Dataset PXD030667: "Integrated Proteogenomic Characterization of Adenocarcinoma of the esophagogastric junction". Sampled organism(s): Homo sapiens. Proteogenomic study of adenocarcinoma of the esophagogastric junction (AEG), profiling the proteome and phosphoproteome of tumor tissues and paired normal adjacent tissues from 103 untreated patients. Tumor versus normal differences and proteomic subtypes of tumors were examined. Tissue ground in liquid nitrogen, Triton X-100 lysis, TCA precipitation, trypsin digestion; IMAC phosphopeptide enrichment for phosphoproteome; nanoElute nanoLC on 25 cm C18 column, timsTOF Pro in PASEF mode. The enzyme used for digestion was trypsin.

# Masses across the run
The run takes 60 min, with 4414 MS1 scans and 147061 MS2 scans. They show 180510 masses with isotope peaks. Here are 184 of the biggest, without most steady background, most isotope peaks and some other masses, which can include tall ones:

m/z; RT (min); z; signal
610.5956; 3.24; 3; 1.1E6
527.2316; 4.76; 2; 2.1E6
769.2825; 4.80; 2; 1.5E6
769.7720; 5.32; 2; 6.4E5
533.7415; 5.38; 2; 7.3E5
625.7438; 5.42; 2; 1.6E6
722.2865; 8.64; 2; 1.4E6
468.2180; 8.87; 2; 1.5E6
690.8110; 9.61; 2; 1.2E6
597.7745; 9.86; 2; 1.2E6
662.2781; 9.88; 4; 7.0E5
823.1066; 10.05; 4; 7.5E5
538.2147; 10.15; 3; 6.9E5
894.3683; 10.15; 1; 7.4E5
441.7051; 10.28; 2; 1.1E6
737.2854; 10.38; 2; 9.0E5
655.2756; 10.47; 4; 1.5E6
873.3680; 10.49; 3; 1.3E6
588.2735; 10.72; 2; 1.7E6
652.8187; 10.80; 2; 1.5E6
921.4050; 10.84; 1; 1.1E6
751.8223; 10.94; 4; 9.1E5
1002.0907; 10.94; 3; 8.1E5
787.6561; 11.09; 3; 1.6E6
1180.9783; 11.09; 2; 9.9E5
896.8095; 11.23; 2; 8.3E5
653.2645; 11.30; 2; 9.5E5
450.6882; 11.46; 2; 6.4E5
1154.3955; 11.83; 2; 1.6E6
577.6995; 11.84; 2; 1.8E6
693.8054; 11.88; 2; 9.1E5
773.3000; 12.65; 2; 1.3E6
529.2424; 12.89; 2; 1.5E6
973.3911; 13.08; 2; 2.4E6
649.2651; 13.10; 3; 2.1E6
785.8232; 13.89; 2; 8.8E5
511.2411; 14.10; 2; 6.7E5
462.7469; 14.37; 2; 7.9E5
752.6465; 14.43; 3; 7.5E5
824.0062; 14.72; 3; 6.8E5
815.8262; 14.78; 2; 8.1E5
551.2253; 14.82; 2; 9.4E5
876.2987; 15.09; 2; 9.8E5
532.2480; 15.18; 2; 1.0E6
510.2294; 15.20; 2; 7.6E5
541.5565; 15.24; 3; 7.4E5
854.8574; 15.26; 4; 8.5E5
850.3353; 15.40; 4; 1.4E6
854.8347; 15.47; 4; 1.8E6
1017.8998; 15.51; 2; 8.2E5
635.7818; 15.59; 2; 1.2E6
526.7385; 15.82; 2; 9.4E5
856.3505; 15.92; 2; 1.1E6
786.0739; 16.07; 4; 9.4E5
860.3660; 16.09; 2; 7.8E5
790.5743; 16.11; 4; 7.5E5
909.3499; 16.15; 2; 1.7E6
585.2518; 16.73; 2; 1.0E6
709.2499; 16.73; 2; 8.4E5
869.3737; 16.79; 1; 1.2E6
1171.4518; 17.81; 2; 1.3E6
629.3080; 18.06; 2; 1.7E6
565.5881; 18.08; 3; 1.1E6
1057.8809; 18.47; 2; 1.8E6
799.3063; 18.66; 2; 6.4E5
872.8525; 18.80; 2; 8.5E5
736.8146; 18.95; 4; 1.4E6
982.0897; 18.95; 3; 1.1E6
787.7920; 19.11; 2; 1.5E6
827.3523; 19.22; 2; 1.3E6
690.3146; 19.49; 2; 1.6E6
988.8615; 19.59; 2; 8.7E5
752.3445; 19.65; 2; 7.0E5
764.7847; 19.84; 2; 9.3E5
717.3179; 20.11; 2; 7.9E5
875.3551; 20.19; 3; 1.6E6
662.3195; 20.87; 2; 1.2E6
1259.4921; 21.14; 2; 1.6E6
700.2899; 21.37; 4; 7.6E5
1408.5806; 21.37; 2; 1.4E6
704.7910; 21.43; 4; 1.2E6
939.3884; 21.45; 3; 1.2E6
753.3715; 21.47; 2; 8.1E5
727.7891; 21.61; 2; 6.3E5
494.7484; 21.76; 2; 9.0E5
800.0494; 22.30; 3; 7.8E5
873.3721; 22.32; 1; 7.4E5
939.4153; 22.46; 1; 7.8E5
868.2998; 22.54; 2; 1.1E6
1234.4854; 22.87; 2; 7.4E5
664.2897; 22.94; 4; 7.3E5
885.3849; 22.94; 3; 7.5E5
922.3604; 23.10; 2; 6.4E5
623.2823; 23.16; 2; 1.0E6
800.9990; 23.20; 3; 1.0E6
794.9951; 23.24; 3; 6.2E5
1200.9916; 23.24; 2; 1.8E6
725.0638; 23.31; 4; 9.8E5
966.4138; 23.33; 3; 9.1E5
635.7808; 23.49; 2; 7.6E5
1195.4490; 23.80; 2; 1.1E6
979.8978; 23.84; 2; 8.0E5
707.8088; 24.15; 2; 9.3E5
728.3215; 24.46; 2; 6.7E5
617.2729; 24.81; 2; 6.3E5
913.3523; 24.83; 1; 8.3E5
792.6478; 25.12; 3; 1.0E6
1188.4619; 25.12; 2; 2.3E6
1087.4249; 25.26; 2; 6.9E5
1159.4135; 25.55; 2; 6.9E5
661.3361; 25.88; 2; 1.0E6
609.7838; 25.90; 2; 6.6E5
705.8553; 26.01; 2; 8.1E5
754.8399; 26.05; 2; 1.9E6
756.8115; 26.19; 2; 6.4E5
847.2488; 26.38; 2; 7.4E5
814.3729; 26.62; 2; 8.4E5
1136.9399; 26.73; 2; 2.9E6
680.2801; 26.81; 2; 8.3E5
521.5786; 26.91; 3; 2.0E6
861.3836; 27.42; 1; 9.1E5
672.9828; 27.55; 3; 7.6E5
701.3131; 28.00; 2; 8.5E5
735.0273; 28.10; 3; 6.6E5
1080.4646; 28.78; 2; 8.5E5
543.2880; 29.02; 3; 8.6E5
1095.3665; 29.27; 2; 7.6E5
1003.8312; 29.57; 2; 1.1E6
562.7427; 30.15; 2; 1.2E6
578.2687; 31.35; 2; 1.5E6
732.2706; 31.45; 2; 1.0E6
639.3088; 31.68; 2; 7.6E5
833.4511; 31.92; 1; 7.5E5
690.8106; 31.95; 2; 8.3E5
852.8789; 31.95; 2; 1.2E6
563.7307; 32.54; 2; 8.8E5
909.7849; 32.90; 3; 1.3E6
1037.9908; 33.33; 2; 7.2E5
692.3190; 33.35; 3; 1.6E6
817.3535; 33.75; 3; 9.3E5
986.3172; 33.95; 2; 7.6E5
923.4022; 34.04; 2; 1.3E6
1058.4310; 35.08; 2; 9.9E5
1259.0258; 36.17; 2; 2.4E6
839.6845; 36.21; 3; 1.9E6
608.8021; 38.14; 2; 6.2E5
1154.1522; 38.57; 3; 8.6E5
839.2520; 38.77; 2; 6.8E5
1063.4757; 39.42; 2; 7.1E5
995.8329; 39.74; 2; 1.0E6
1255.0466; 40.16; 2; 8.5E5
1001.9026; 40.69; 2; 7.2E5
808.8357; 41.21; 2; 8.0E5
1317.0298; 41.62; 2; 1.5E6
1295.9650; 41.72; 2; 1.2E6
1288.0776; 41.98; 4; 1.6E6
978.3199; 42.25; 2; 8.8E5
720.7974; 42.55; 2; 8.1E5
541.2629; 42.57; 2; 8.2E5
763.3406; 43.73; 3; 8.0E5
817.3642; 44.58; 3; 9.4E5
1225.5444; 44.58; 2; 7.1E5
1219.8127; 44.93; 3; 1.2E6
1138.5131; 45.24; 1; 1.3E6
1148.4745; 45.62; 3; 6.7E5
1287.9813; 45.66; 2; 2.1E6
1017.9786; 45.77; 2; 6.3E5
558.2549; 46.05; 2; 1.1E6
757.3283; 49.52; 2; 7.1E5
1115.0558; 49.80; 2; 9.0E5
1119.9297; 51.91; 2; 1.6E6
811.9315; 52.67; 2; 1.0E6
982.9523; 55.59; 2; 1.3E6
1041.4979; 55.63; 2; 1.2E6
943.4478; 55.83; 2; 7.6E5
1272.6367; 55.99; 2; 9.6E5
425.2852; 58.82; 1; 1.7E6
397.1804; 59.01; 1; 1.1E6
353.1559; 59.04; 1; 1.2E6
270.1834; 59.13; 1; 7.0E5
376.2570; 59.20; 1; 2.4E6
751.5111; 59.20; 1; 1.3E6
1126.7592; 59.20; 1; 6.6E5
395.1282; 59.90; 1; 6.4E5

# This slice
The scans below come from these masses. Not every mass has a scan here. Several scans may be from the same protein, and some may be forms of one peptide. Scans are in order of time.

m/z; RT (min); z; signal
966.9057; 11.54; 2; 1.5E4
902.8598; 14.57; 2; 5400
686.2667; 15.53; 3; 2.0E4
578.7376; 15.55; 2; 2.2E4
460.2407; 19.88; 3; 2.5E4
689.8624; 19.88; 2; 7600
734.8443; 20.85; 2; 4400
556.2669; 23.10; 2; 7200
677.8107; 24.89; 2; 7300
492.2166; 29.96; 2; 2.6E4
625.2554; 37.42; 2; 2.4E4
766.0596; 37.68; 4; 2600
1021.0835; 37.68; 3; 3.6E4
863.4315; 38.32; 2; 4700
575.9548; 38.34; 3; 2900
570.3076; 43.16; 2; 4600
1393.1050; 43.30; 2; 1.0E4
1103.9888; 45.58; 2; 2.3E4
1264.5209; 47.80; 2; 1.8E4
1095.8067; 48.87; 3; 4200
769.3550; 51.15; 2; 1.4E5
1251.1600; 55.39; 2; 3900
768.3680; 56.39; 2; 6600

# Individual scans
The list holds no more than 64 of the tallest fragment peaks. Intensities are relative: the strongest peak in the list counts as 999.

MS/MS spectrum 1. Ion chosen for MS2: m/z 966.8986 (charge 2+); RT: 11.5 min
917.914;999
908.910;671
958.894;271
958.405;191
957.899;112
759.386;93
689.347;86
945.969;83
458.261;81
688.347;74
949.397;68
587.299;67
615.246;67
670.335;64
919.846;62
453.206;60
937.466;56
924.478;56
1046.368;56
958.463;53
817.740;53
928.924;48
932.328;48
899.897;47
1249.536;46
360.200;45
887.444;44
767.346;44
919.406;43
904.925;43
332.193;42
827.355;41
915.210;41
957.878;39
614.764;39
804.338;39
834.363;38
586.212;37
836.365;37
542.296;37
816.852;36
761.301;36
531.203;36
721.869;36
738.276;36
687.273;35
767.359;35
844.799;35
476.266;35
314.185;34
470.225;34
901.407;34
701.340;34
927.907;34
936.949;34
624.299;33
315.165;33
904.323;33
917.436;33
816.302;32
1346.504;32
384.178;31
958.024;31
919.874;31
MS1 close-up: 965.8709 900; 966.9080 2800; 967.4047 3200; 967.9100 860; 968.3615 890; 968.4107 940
Explained peaks: 315.17 (y3-NH3); 332.19 (y3); 458.26 (b4); 586.21 (y5); 587.30 (b5); 614.76 (b11-H2O(2+)); 670.34 (b6-H2O); 687.27 (y6); 688.35 (b6); 738.28 (y13(2+)); 759.39 (b7); 816.30 (y7); 887.44 (b8); 917.91 (p-H3PO4(2+)); 957.90 (p-H2O(2+)); 958.41 (p-NH3(2+)); 1046.37 (y9); 1346.50 (y12)
Ranking:
* KETVETAQDDETSS(ph)QGK	0.55
* KETVETAQDDETS(ph)SQGK	0.25
* KETVETAQDDET(ph)SSQGK	0.20

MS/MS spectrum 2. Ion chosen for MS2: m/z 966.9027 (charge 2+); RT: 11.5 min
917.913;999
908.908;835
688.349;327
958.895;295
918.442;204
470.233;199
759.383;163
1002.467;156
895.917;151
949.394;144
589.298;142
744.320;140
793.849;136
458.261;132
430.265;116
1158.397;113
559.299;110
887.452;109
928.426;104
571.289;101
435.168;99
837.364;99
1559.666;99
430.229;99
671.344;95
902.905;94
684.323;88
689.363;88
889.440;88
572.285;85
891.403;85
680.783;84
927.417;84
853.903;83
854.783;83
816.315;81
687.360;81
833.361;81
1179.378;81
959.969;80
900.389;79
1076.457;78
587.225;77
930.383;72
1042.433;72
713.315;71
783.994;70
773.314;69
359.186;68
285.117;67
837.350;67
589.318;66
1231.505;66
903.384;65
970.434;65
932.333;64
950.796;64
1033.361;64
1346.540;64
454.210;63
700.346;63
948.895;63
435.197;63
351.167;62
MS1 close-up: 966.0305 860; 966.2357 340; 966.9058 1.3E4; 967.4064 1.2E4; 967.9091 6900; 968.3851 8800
Explained peaks: 359.19 (b3); 430.27 (a4); 458.26 (b4); 589.30 (y6-H3PO4); 688.35 (b6); 759.38 (b7); 816.32 (y7); 833.36 (y8-H3PO4); 887.45 (b8); 917.91 (p-H3PO4(2+)); 1002.47 (b9); 1076.46 (y10-H3PO4)
Ranking:
* KETVETAQDDETSS(ph)QGK	0.50
* KETVETAQDDETS(ph)SQGK	0.40
* KETVETAQDDET(ph)SSQGK	0.10

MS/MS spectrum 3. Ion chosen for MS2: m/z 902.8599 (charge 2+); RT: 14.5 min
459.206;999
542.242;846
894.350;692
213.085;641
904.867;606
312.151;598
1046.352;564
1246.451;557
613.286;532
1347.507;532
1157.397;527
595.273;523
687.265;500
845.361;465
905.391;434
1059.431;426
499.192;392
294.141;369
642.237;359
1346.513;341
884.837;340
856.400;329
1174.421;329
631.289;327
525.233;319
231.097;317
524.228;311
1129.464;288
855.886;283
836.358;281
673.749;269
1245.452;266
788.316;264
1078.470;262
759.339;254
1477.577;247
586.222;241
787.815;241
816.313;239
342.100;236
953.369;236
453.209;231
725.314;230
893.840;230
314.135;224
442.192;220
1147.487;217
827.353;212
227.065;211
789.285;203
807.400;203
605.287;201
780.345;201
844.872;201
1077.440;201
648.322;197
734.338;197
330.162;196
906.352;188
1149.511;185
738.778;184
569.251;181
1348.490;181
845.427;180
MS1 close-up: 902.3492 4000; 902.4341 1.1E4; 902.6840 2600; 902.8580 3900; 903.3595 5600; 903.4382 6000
Explained peaks: 213.09 (b2-H2O); 231.10 (b2); 312.15 (b3-H2O); 330.16 (b3); 459.21 (b4); 499.19 (y4); 542.24 (b5-H2O); 586.22 (y5); 613.29 (b6-H2O); 631.29 (b6); 673.75 (y12(2+)); 687.27 (y6); 759.34 (b7); 787.82 (y14(2+)); 788.32 (y14(2+)+i); 816.31 (y7); 893.84 (p-H2O(2+)); 894.35 (p-NH3(2+)); 1046.35 (y9); 1147.49 (y11-H3PO4); 1157.40 (y10-NH3); 1174.42 (y10); 1245.45 (y11); 1346.51 (y12); 1347.51 (y12+i)
Ranking:
* ETVETAQDDETSS(ph)QGK	0.80
* ETVETAQDDETS(ph)SQGK	0.15

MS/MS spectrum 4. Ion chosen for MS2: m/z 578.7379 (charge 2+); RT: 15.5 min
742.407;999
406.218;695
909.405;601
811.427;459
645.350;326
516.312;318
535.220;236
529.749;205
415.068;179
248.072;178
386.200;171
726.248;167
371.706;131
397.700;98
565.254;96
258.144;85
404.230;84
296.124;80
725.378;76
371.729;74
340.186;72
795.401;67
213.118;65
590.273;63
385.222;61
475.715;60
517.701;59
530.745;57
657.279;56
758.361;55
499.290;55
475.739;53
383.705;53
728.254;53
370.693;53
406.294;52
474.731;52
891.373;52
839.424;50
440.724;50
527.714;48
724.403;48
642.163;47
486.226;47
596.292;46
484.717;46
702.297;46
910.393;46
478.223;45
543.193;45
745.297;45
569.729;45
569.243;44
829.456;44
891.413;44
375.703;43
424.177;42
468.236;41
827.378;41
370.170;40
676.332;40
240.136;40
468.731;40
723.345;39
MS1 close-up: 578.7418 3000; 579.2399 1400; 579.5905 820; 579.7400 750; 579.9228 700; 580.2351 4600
Explained peaks: 248.07 (b2); 258.14 (y2-NH3); 340.19 (internal PEL); 371.71 (y6(2+)); 386.20 (y3-NH3); 406.22 (y7-H3PO4(2+)); 415.07 (b3); 486.23 (y8-H3PO4(2+)); 499.29 (y4-NH3); 516.31 (y4); 529.75 (p-H3PO4(2+)); 535.22 (y8(2+)); 569.73 (p-H2O(2+)); 645.35 (y5); 724.40 (y6-H2O); 725.38 (y6-NH3); 742.41 (y6); 811.43 (y7-H3PO4); 909.41 (y7)
Ranking:
* SC(cam)S(ph)PELQQK	0.99

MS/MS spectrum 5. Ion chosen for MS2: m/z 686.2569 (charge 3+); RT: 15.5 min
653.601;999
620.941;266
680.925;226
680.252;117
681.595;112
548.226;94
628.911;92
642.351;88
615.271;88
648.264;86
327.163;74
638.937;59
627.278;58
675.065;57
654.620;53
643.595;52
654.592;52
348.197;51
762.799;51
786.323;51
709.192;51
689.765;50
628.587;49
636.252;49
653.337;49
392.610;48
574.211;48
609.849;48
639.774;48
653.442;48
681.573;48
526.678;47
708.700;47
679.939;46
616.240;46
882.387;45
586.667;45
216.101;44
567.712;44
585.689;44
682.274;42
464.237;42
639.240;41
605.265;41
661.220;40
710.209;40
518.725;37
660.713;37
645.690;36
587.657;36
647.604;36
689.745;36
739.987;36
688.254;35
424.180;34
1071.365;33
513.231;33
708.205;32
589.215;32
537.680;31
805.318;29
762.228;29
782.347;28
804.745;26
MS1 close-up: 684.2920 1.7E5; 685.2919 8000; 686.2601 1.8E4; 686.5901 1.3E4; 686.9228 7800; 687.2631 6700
Explained peaks: no ion series assigned
Ranking: unassigned

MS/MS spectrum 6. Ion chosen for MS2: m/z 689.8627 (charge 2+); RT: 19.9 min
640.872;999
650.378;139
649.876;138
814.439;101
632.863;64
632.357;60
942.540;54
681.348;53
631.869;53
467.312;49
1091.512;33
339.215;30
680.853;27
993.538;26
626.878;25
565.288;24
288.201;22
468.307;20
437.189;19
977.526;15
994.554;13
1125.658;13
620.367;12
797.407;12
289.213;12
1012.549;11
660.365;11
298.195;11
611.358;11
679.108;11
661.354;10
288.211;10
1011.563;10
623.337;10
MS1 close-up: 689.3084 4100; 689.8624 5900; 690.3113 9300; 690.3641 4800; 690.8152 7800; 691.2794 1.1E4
Explained peaks: 288.20 (y2); 339.22 (b3-H3PO4); 437.19 (b3); 467.31 (b4-H3PO4); 565.29 (b4); 640.87 (p-H3PO4(2+)); 660.37 (y6); 680.85 (p-H2O(2+)); 681.35 (p-NH3(2+)); 797.41 (y8-NH3); 814.44 (y8); 942.54 (y9); 993.54 (b10-H3PO4); 1011.56 (y10-H3PO4); 1091.51 (b10)
Ranking:
* RLS(ph)KPGTAAELR	0.90

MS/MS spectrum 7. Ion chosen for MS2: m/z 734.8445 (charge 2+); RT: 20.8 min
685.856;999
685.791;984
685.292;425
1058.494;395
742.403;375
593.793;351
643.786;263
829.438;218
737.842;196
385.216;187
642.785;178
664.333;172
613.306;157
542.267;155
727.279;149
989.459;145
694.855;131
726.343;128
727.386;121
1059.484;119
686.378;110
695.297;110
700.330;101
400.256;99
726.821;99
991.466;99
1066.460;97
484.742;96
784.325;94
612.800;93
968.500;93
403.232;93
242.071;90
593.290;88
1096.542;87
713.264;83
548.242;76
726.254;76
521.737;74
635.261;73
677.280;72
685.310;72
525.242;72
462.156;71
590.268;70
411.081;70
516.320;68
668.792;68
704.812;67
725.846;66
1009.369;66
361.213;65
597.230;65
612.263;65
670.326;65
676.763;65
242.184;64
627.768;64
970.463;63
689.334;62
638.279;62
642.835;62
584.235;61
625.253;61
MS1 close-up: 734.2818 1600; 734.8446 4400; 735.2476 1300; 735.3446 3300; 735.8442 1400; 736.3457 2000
Relative to scan 4, this peptide measures about 312.21 Da heavier. The peaks in common include scan 4's y4 and y6. Shifted by that mass: scan 4's b3 to 727.28 (b6 here).
Explained peaks: 242.18 (internal LK); 385.22 (y3-H2O); 403.23 (y3); 484.74 (b9-H3PO4(2+)); 516.32 (y4); 542.27 (b5-H3PO4); 593.79 (y10-H3PO4(2+)); 612.80 (b11-H3PO4(2+)); 642.79 (y10(2+)); 685.86 (p-H3PO4(2+)); 725.85 (p-H2O(2+)); 726.34 (p-NH3(2+)); 727.28 (b6); 742.40 (y6); 829.44 (y7); 968.50 (b9-H3PO4); 989.46 (y8); 1058.49 (y9-H3PO4); 1066.46 (b9); 1096.54 (b10-H3PO4)
Ranking:
* ALKS(ph)C(cam)SPELQQK	0.98

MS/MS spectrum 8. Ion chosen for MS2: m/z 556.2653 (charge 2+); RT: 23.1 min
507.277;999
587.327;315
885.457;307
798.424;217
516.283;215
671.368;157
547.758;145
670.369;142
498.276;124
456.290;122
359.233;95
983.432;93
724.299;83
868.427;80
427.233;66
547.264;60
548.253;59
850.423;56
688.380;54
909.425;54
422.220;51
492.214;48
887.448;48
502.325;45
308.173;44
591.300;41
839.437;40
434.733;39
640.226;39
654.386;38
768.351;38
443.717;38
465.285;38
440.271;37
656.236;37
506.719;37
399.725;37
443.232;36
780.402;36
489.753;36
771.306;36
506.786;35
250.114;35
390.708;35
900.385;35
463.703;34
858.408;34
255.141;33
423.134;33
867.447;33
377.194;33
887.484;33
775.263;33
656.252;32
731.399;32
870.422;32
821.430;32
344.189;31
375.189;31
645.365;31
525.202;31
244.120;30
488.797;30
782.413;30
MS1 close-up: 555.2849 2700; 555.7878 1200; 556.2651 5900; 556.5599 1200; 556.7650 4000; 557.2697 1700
Explained peaks: 344.19 (b3); 359.23 (y3); 427.23 (b4-H3PO4); 443.23 (y8-H3PO4(2+)); 456.29 (y4); 492.21 (y8(2+)); 507.28 (p-H3PO4(2+)); 525.20 (b4); 547.26 (p-H2O(2+)); 547.76 (p-NH3(2+)); 587.33 (y5); 656.25 (b5); 670.37 (y6-H3PO4); 768.35 (y6); 798.42 (y7-H3PO4); 839.44 (b8-H3PO4); 885.46 (y8-H3PO4); 983.43 (y8)
Ranking:
* KSQT(ph)MPALR	0.98

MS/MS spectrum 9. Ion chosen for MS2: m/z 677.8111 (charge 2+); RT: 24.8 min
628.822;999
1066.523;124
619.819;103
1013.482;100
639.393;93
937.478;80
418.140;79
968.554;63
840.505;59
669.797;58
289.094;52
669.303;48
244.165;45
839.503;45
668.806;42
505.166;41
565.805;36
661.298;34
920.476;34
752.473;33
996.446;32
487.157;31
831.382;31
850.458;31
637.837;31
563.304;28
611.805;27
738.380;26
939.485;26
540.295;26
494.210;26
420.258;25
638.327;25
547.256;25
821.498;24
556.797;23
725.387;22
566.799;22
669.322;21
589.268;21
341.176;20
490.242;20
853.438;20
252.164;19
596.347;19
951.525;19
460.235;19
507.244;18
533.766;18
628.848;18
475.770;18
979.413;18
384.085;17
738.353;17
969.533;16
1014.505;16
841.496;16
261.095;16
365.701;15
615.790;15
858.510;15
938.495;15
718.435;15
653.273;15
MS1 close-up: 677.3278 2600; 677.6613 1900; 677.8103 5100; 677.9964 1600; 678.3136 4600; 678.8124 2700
Explained peaks: 244.17 (y2); 289.09 (b2); 418.14 (b3); 420.26 (y8-H3PO4(2+)); 460.24 (y8-H2O(2+)); 487.16 (b4-H2O); 494.21 (internal GRLS(ph)); 505.17 (b4); 507.24 (b9-H3PO4(2+)); 533.77 (y9(2+)); 628.82 (p-H3PO4(2+)); 639.39 (y6-H3PO4); 668.81 (p-H2O(2+)); 669.30 (p-NH3(2+)); 752.47 (y7-H3PO4); 831.38 (b7); 839.50 (y8-H3PO4); 850.46 (y7); 920.48 (y8-NH3); 937.48 (y8); 968.55 (y9-H3PO4); 1013.48 (b9-H3PO4); 1066.52 (y9)
Ranking:
* C(cam)QESLGRLS(ph)PK	0.99

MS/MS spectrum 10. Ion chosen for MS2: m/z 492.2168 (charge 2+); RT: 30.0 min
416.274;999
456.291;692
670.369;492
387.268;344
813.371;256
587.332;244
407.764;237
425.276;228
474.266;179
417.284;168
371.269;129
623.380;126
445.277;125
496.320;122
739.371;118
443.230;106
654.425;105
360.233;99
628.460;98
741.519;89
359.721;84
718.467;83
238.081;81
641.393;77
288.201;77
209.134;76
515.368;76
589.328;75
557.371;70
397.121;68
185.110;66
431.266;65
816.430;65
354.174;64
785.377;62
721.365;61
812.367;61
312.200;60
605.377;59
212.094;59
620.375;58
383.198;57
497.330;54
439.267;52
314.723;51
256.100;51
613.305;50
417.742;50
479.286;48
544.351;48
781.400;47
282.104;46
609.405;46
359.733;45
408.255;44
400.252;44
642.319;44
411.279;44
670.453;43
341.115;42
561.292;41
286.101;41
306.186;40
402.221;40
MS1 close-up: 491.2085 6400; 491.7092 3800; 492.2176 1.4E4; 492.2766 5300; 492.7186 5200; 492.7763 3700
Explained peaks: 288.20 (y2); 439.27 (y4-NH3); 443.23 (p-H3PO4(2+)); 456.29 (y4); 587.33 (y5); 670.37 (y6-H3PO4)
Ranking:
* SQT(ph)MPALR	0.55
* S(ph)QTMPALR	0.40

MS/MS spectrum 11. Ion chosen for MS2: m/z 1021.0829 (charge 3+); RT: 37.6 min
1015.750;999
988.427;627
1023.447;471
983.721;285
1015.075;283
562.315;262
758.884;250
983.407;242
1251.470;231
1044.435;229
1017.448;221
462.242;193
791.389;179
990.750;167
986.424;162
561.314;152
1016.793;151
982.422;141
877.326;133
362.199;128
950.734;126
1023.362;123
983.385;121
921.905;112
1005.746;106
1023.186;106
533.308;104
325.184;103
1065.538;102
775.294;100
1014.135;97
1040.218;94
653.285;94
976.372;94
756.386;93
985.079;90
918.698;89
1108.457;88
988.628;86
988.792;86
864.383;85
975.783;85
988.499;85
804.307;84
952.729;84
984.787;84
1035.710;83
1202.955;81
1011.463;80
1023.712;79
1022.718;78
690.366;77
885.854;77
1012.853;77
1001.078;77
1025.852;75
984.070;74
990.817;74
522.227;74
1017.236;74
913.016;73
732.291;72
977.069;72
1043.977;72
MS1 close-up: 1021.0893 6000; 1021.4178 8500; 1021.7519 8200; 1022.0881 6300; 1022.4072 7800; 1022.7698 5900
Explained peaks: 325.18 (b3); 362.20 (y3); 462.24 (b4); 522.23 (y4); 561.31 (b5); 690.37 (b6-H2O); 732.29 (y12(2+)); 913.02 (y22(3+)); 976.37 (y8); 983.39 (y24(3+)); 983.72 (y24(3+)+i); 988.43 (p-H3PO4(3+)); 1015.08 (p-H2O(3+)); 1065.54 (b9)
Ranking:
* IPNHVFEIDEDC(cam)EKDEDS(ph)SSLC(cam)SQK	0.30
* IPNHVFEIDEDC(cam)EKDEDSS(ph)SLC(cam)SQK	0.30
* IPNHVFEIDEDC(cam)EKDEDSSS(ph)LC(cam)SQK	0.25

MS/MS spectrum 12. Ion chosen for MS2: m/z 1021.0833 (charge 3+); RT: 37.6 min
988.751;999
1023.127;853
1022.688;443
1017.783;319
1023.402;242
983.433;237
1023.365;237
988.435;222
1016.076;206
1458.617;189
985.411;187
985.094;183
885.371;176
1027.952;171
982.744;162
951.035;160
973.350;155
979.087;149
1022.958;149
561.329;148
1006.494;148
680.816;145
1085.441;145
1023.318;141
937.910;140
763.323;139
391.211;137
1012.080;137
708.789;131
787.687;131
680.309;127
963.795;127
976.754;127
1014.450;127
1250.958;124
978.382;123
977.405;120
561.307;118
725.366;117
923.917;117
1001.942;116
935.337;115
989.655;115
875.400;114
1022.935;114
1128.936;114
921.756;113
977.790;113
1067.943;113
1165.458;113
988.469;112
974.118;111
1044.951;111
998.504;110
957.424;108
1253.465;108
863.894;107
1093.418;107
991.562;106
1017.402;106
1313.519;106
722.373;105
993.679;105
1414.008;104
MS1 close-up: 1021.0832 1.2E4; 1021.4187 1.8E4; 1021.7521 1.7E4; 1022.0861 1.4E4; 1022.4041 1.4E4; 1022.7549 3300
Explained peaks: 561.31 (b5); 863.89 (b14(2+)); 951.04 (y23(3+)); 977.41 (b16-NH3(2+)); 988.44 (p-H3PO4(3+)); 1250.96 (y20(2+))
Ranking:
* IPNHVFEIDEDC(cam)EKDEDS(ph)SSLC(cam)SQK	0.15
* IPNHVFEIDEDC(cam)EKDEDSS(ph)SLC(cam)SQK	0.15
* IPNHVFEIDEDC(cam)EKDEDSSS(ph)LC(cam)SQK	0.15
* IPNHVFEIDEDC(cam)EKDEDSSSLC(cam)S(ph)QK	0.10
* none of these	0.45

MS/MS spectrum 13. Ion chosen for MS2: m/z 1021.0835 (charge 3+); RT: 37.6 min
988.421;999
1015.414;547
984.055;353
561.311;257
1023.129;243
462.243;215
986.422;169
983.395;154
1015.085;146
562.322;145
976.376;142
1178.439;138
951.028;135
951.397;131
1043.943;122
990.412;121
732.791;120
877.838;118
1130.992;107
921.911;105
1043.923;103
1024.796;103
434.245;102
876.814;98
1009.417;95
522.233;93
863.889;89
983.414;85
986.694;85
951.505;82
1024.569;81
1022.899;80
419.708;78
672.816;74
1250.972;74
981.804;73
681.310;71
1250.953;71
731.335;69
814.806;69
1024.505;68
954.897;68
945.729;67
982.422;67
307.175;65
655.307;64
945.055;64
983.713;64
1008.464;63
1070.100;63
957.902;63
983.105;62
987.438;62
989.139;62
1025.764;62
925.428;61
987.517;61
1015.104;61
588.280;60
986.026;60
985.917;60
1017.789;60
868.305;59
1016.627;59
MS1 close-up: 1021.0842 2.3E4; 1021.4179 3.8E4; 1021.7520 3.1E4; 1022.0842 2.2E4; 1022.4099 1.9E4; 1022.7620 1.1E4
Explained peaks: 307.18 (b3-H2O); 462.24 (b4); 522.23 (y4); 561.31 (b5); 655.31 (b11(2+)); 863.89 (b14(2+)); 868.31 (y14-NH3(2+)); 876.81 (y14(2+)); 976.38 (y8); 985.92 (b16(2+)); 988.42 (p-H3PO4(3+)); 1015.09 (p-H2O(3+)); 1015.41 (p-NH3(3+)); 1250.97 (y20(2+))
Ranking:
* IPNHVFEIDEDC(cam)EKDEDSSS(ph)LC(cam)SQK	0.30
* IPNHVFEIDEDC(cam)EKDEDSS(ph)SLC(cam)SQK	0.30
* IPNHVFEIDEDC(cam)EKDEDS(ph)SSLC(cam)SQK	0.25
* none of these	0.15

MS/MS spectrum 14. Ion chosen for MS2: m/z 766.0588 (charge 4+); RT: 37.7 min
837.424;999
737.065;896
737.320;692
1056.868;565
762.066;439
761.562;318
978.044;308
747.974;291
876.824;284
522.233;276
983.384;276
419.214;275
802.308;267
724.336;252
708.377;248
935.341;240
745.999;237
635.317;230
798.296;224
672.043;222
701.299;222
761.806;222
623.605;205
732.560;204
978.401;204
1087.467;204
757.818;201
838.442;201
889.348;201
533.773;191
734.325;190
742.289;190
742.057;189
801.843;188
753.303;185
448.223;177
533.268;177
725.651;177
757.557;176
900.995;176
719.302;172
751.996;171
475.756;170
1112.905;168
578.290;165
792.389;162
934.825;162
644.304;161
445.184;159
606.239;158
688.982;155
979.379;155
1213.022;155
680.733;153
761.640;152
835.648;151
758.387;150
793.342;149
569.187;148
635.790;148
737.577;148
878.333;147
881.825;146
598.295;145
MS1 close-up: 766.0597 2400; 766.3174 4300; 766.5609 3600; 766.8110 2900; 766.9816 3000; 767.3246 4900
Explained peaks: 419.21 (b7(2+)); 445.18 (y7(2+)); 475.76 (b8(2+)); 522.23 (y4); 533.27 (b9(2+)); 533.77 (b9(2+)+i); 635.32 (y5); 708.38 (b6); 724.34 (internal PNHVFE); 742.29 (y18(3+)); 761.56 (p-H2O(4+)); 761.81 (p-NH3(4+)); 802.31 (y6); 837.42 (b7); 876.82 (y14(2+)); 889.35 (y7); 983.38 (y24(3+)); 1112.91 (y18(2+))
Ranking:
* IPNHVFEIDEDC(cam)EKDEDSSS(ph)LC(cam)SQK	0.65
* IPNHVFEIDEDC(cam)EKDEDSS(ph)SLC(cam)SQK	0.20
* none of these	0.15

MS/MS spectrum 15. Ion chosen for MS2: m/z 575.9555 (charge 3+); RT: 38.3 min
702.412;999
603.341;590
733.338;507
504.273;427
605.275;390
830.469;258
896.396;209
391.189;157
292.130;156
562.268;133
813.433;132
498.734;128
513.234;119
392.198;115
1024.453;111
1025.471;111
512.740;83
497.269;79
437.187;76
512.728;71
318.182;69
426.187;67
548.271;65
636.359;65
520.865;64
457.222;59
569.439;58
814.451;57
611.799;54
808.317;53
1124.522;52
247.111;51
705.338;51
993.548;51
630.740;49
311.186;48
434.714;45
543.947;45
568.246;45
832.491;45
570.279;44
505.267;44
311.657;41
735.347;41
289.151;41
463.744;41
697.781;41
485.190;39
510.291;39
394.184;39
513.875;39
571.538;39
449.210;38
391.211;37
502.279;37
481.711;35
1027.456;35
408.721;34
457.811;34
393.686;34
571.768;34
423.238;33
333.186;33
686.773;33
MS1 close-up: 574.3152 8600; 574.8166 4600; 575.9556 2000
Explained peaks: 318.18 (b6-H3PO4(2+)); 391.19 (y3); 437.19 (b3); 463.74 (b8-H3PO4(2+)); 497.27 (y8(2+)); 504.27 (y4); 512.74 (b8(2+)); 562.27 (b9(2+)); 570.28 (p-NH3(3+)); 603.34 (y5); 605.28 (b5); 611.80 (b10(2+)); 702.41 (y6); 705.34 (a6); 733.34 (b6); 813.43 (y7-NH3); 830.47 (y7); 896.40 (b7); 993.55 (y8); 1024.45 (b8)
Ranking:
* LRS(ph)PAQYQVVLSER	0.99

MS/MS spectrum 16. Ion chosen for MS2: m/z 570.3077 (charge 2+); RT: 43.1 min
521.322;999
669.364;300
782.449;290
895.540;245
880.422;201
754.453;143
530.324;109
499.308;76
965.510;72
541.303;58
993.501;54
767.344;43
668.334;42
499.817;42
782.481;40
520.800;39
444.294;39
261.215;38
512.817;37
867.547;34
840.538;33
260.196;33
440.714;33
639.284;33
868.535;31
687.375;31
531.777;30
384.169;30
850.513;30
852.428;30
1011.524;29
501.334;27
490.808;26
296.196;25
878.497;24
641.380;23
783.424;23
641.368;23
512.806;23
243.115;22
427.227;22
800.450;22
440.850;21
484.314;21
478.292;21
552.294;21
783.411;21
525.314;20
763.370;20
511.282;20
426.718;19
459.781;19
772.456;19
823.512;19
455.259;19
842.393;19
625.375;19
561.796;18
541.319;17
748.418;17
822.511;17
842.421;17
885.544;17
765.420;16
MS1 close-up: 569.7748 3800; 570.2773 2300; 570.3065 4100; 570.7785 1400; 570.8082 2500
Explained peaks: 260.20 (y2); 384.17 (b6(2+)); 440.71 (b7(2+)); 455.26 (b4-NH3); 484.31 (y4-NH3); 501.33 (y4); 511.28 (y8-NH3(2+)); 521.32 (p-H3PO4(2+)); 541.30 (b5-H3PO4); 561.80 (p-NH3(2+)); 639.28 (b5); 668.33 (y5); 669.36 (b6-H3PO4); 767.34 (b6); 782.45 (b7-H3PO4); 852.43 (a7); 880.42 (b7); 895.54 (b8-H3PO4); 965.51 (a8); 993.50 (b8)
Ranking:
* TTRLS(ph)QLLK	0.90

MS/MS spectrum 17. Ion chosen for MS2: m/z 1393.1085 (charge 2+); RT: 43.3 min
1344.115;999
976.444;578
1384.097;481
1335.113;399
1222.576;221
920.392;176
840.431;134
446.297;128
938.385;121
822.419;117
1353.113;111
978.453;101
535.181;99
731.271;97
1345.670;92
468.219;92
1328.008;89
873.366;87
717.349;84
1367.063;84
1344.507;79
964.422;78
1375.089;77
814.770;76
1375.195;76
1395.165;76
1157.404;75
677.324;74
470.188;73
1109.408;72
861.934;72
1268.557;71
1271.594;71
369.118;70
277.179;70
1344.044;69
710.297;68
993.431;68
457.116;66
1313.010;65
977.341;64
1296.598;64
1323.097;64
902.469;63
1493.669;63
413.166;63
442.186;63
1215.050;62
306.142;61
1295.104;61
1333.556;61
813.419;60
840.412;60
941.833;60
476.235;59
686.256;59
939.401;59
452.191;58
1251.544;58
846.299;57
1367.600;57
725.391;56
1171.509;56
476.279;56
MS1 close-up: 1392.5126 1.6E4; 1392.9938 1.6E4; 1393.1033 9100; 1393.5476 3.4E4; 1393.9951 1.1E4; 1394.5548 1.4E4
Explained peaks: 677.32 (y6); 840.41 (b8-H3PO4); 920.39 (b8-H2O); 938.39 (b8); 976.44 (y9); 1171.51 (y11-NH3); 1344.12 (p-H3PO4(2+)); 1384.10 (p-H2O(2+)); 1493.67 (y14)
Ranking:
* EDSRGS(ph)LIPEGATGFPDQGNTGENTR	0.30
* EDS(ph)RGSLIPEGATGFPDQGNTGENTR	0.30
* none of these	0.40

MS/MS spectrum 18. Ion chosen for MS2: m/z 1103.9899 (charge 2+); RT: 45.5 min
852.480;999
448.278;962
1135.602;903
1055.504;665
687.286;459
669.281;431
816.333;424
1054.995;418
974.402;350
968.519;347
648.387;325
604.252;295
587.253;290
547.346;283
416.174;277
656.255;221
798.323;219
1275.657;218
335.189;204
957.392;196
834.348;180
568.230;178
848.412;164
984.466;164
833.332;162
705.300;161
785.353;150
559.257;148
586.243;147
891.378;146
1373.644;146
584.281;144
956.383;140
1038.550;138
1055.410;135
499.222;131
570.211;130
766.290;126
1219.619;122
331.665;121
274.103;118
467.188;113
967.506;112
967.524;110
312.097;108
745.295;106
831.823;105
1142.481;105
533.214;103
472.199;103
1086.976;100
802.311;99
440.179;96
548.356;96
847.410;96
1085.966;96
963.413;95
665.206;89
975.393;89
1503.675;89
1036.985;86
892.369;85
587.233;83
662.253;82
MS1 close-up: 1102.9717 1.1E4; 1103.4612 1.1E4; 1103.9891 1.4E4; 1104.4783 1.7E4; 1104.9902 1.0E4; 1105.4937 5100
Explained peaks: 274.10 (internal SAD); 335.19 (y3); 416.17 (b5); 448.28 (y4); 547.35 (y5); 586.24 (b7-H2O); 604.25 (b7); 648.39 (y6); 687.29 (b8-H2O); 705.30 (b8); 816.33 (b9-H2O); 834.35 (b9); 847.41 (y17-H3PO4(2+)); 852.48 (y8); 891.38 (b10); 967.51 (y9); 974.40 (b11-H3PO4); 1038.55 (y10); 1055.00 (p-H3PO4(2+)); 1055.50 (p-H3PO4(2+)+i); 1135.60 (y11); 1142.48 (b13-H3PO4); 1275.66 (y13-H3PO4); 1373.64 (y13)
Ranking:
* AASADSTTEGT(ph)PADGFTVLSTK	0.99

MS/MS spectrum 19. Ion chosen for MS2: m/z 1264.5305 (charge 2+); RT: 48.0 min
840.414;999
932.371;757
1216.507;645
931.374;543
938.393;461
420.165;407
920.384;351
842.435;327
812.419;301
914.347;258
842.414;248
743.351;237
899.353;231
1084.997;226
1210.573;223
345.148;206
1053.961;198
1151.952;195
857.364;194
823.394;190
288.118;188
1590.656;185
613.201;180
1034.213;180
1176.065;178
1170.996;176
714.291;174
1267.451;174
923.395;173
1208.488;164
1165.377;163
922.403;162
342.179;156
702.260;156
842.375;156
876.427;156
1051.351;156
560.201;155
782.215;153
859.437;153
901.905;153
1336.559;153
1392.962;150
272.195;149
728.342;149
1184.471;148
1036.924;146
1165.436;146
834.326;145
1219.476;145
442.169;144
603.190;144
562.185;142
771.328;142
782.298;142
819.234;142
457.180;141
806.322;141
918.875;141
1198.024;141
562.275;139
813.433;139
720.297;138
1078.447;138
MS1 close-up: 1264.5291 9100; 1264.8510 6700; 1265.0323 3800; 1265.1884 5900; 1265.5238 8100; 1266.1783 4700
Explained peaks: 288.12 (internal TGE); 420.17 (y4); 702.26 (y7-NH3); 834.33 (y8); 840.41 (b8-H3PO4); 914.35 (y9-NH3); 920.38 (b8-H2O); 931.37 (y9); 938.39 (b8); 1078.45 (y10); 1085.00 (b22-H3PO4(2+)); 1219.48 (y12-NH3); 1590.66 (y16)
Ranking:
* EDSRGS(ph)LIPEGATGFPDQGNTGEN	0.65
* EDS(ph)RGSLIPEGATGFPDQGNTGEN	0.25

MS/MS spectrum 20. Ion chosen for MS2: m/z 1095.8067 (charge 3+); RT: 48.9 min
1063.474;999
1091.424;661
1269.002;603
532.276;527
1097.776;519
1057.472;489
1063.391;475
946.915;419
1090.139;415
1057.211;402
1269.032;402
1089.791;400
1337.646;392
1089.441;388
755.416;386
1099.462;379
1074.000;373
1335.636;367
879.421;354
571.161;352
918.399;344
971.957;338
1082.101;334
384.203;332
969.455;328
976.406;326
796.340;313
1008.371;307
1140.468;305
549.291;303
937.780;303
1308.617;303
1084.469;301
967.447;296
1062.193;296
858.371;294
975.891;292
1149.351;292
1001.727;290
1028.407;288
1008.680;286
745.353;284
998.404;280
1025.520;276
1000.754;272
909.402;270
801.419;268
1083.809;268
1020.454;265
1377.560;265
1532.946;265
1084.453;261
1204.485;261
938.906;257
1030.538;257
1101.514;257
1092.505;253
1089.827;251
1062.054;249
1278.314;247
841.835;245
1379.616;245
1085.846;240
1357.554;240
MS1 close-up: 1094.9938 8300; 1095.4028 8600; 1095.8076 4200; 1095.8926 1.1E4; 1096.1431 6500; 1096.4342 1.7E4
Explained peaks: 532.28 (y5); 571.16 (b6); 879.42 (y8); 909.40 (b10-H3PO4); 975.89 (b19(2+)); 1089.79 (p-H2O(3+)); 1090.14 (p-NH3(3+)); 1335.64 (y13); 1377.56 (b27(2+))
Ranking:
* S(ph)TSAGSTPTHC(cam)PQDSLSGVGGDVQEAFAQGTR	0.20
* STSAGST(ph)PTHC(cam)PQDSLSGVGGDVQEAFAQGTR	0.10
* STSAGS(ph)TPTHC(cam)PQDSLSGVGGDVQEAFAQGTR	0.05
* STSAGSTPTHC(cam)PQDSLS(ph)GVGGDVQEAFAQGTR	0.05
* none of these	0.60

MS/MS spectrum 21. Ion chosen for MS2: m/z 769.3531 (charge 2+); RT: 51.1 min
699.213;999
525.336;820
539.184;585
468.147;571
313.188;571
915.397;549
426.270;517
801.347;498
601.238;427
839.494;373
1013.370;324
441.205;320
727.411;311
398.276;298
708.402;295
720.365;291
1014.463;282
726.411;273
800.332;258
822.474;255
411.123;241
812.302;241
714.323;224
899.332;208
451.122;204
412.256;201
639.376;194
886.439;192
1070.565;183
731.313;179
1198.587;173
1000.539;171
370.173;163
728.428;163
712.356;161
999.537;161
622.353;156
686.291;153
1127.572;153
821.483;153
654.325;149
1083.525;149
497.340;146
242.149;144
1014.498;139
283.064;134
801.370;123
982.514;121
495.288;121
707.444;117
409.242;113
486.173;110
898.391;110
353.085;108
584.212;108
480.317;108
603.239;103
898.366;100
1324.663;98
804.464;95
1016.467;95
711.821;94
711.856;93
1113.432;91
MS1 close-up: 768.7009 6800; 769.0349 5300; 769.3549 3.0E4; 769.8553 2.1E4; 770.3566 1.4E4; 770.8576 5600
Explained peaks: 242.15 (b2); 283.06 (y2); 313.19 (b3); 353.09 (internal GQS(ph)); 370.17 (y4-H3PO4); 398.28 (a4); 409.24 (b4-NH3); 411.12 (y3); 412.26 (internal QALV); 426.27 (b4); 441.21 (y5-H3PO4); 451.12 (y4-NH3); 468.15 (y4); 497.34 (a5); 525.34 (b5); 539.18 (y5); 601.24 (y6-H3PO4); 622.35 (b6-NH3); 639.38 (b6); 699.21 (y6); 708.40 (b7-H2O); 714.32 (y7-H3PO4); 720.37 (p-H3PO4(2+)); 726.41 (b7); 801.35 (y8-H3PO4); 812.30 (y7); 821.48 (b8-H2O); 822.47 (b8-NH3); 839.49 (b8); 899.33 (y8); 915.40 (y9-H3PO4); 982.51 (b9-NH3); 999.54 (b9); 1000.54 (b9+i); 1013.37 (y9); 1014.46 (y10-H3PO4); 1070.57 (b10); 1127.57 (b11); 1198.59 (y12-H3PO4); 1324.66 (b13-H3PO4)
Ranking:
* LQALVNSLC(cam)AGQS(ph)P	0.99

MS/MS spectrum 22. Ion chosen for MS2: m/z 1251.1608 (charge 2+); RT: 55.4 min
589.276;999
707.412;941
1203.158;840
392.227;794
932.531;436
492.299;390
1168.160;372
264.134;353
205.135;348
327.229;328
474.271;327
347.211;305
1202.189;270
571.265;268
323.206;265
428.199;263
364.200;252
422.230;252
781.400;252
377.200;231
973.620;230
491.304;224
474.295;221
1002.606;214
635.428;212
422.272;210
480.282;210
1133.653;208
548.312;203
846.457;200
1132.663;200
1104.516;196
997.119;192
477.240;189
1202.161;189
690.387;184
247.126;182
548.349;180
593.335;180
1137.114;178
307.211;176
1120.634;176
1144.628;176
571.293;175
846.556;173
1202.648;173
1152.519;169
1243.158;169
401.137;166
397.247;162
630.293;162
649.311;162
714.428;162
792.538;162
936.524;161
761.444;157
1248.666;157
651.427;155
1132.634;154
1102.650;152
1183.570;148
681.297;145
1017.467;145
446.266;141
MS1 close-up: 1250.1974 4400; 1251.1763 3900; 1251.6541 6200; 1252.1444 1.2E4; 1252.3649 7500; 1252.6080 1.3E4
Explained peaks: 264.13 (b3-H3PO4); 323.21 (internal PPK); 392.23 (b4-H3PO4); 491.30 (b5-H3PO4); 571.27 (b5-H2O); 589.28 (b5); 593.34 (y5-NH3); 690.39 (y6-NH3); 707.41 (y6); 781.40 (b7-H2O); 932.53 (y9); 1132.63 (y11); 1202.16 (p-H3PO4(2+))
Ranking:
* S(ph)PPKVPIVIQDDSLPAGPPPQIR	0.90

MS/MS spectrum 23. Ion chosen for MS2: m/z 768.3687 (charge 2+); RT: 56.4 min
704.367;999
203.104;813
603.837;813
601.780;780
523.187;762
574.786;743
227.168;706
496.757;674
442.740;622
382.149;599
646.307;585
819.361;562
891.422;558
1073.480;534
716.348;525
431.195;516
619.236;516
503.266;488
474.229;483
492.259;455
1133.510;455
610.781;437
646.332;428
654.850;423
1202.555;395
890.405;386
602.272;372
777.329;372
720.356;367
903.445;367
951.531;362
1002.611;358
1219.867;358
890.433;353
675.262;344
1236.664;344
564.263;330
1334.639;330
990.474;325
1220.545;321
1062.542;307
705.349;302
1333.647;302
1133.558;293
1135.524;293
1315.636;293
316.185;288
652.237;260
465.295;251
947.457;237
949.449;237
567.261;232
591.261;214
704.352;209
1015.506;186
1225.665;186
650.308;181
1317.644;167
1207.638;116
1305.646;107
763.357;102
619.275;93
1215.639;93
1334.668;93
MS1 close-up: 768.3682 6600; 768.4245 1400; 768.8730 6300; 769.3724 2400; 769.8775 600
Explained peaks: 203.10 (y2); 316.19 (y3); 474.23 (b8(2+)); 567.26 (b9(2+)); 591.26 (b5); 601.78 (b10-H2O(2+)); 602.27 (b10-NH3(2+)); 610.78 (b10(2+)); 646.31 (y6); 704.35 (b6); 890.43 (b7); 947.46 (b8); 1133.51 (b9); 1202.56 (b10-H2O); 1220.55 (b10); 1305.65 (a11); 1315.64 (b11-H2O); 1333.65 (b11); 1334.64 (b11+i)
Ranking:
* ARS(ph)PVLWGWSLPS	0.99

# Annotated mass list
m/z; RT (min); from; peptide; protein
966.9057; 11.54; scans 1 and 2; KETVETAQDDETSS(ph)QGK (site uncertain); DOCK11
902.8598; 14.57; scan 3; ETVETAQDDETSS(ph)QGK (site uncertain); DOCK11
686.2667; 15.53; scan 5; no label; -
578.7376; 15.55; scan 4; SC(cam)S(ph)PELQQK; CBR1
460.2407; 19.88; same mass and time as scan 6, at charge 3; RLS(ph)KPGTAAELR; DOCK11
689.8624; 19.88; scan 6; RLS(ph)KPGTAAELR; DOCK11
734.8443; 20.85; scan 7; ALKS(ph)C(cam)SPELQQK; CBR1
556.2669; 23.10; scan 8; KSQT(ph)MPALR; DOCK11
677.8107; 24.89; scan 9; C(cam)QESLGRLS(ph)PK; SYTL4
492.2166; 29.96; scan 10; SQT(ph)MPALR (site uncertain); DOCK11
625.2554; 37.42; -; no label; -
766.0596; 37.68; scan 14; IPNHVFEIDEDC(cam)EKDEDSSS(ph)LC(cam)SQK (site uncertain); DOCK11
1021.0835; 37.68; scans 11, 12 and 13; IPNHVFEIDEDC(cam)EKDEDS(ph)SSLC(cam)SQK (site uncertain); DOCK11
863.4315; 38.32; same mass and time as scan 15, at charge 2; LRS(ph)PAQYQVVLSER; NAPRT
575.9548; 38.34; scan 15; LRS(ph)PAQYQVVLSER; NAPRT
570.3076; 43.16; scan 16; TTRLS(ph)QLLK; ARHGEF37
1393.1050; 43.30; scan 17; EDSRGS(ph)LIPEGATGFPDQGNTGENTR (only a guess); DOCK11, if the peptide is right
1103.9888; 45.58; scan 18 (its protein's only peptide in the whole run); AASADSTTEGT(ph)PADGFTVLSTK; MACROH2A1 (rests on one peptide)
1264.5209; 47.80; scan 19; EDSRGS(ph)LIPEGATGFPDQGNTGEN (site uncertain); DOCK11
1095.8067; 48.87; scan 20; S(ph)TSAGSTPTHC(cam)PQDSLSGVGGDVQEAFAQGTR (only a guess); DTNB, if the peptide is right
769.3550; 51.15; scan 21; LQALVNSLC(cam)AGQS(ph)P; NAPRT
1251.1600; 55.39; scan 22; S(ph)PPKVPIVIQDDSLPAGPPPQIR; SZRD1
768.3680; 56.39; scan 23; ARS(ph)PVLWGWSLPS; ARHGEF37

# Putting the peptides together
- Scans 1, 2, 3, 6, 8, 10, 11, 13, 14 and 19: 7 peptides of Dedicator of cytokinesis protein 11 (DOCK11, Q5JSL3). These scans cover residues 10-21, 139-163, 283-299, 1235-1258 and 1349-1357 of its 2073 residues. Scans 12 and 17 may belong here too.
- Scans 4 and 7: 2 peptides of Carbonyl reductase [NADPH] 1 (CBR1, P16152). These scans cover residues 146-157 of its 277 residues.
- Scans 15 and 21: 2 peptides of Nicotinate phosphoribosyltransferase (NAPRT, Q6XQN6). These scans cover residues 511-538 of its 538 residues.
- Scans 16 and 23: 2 peptides of Rho guanine nucleotide exchange factor 37 (ARHGEF37, A1IGU5). These scans cover residues 247-255 and 663-675 of its 675 residues.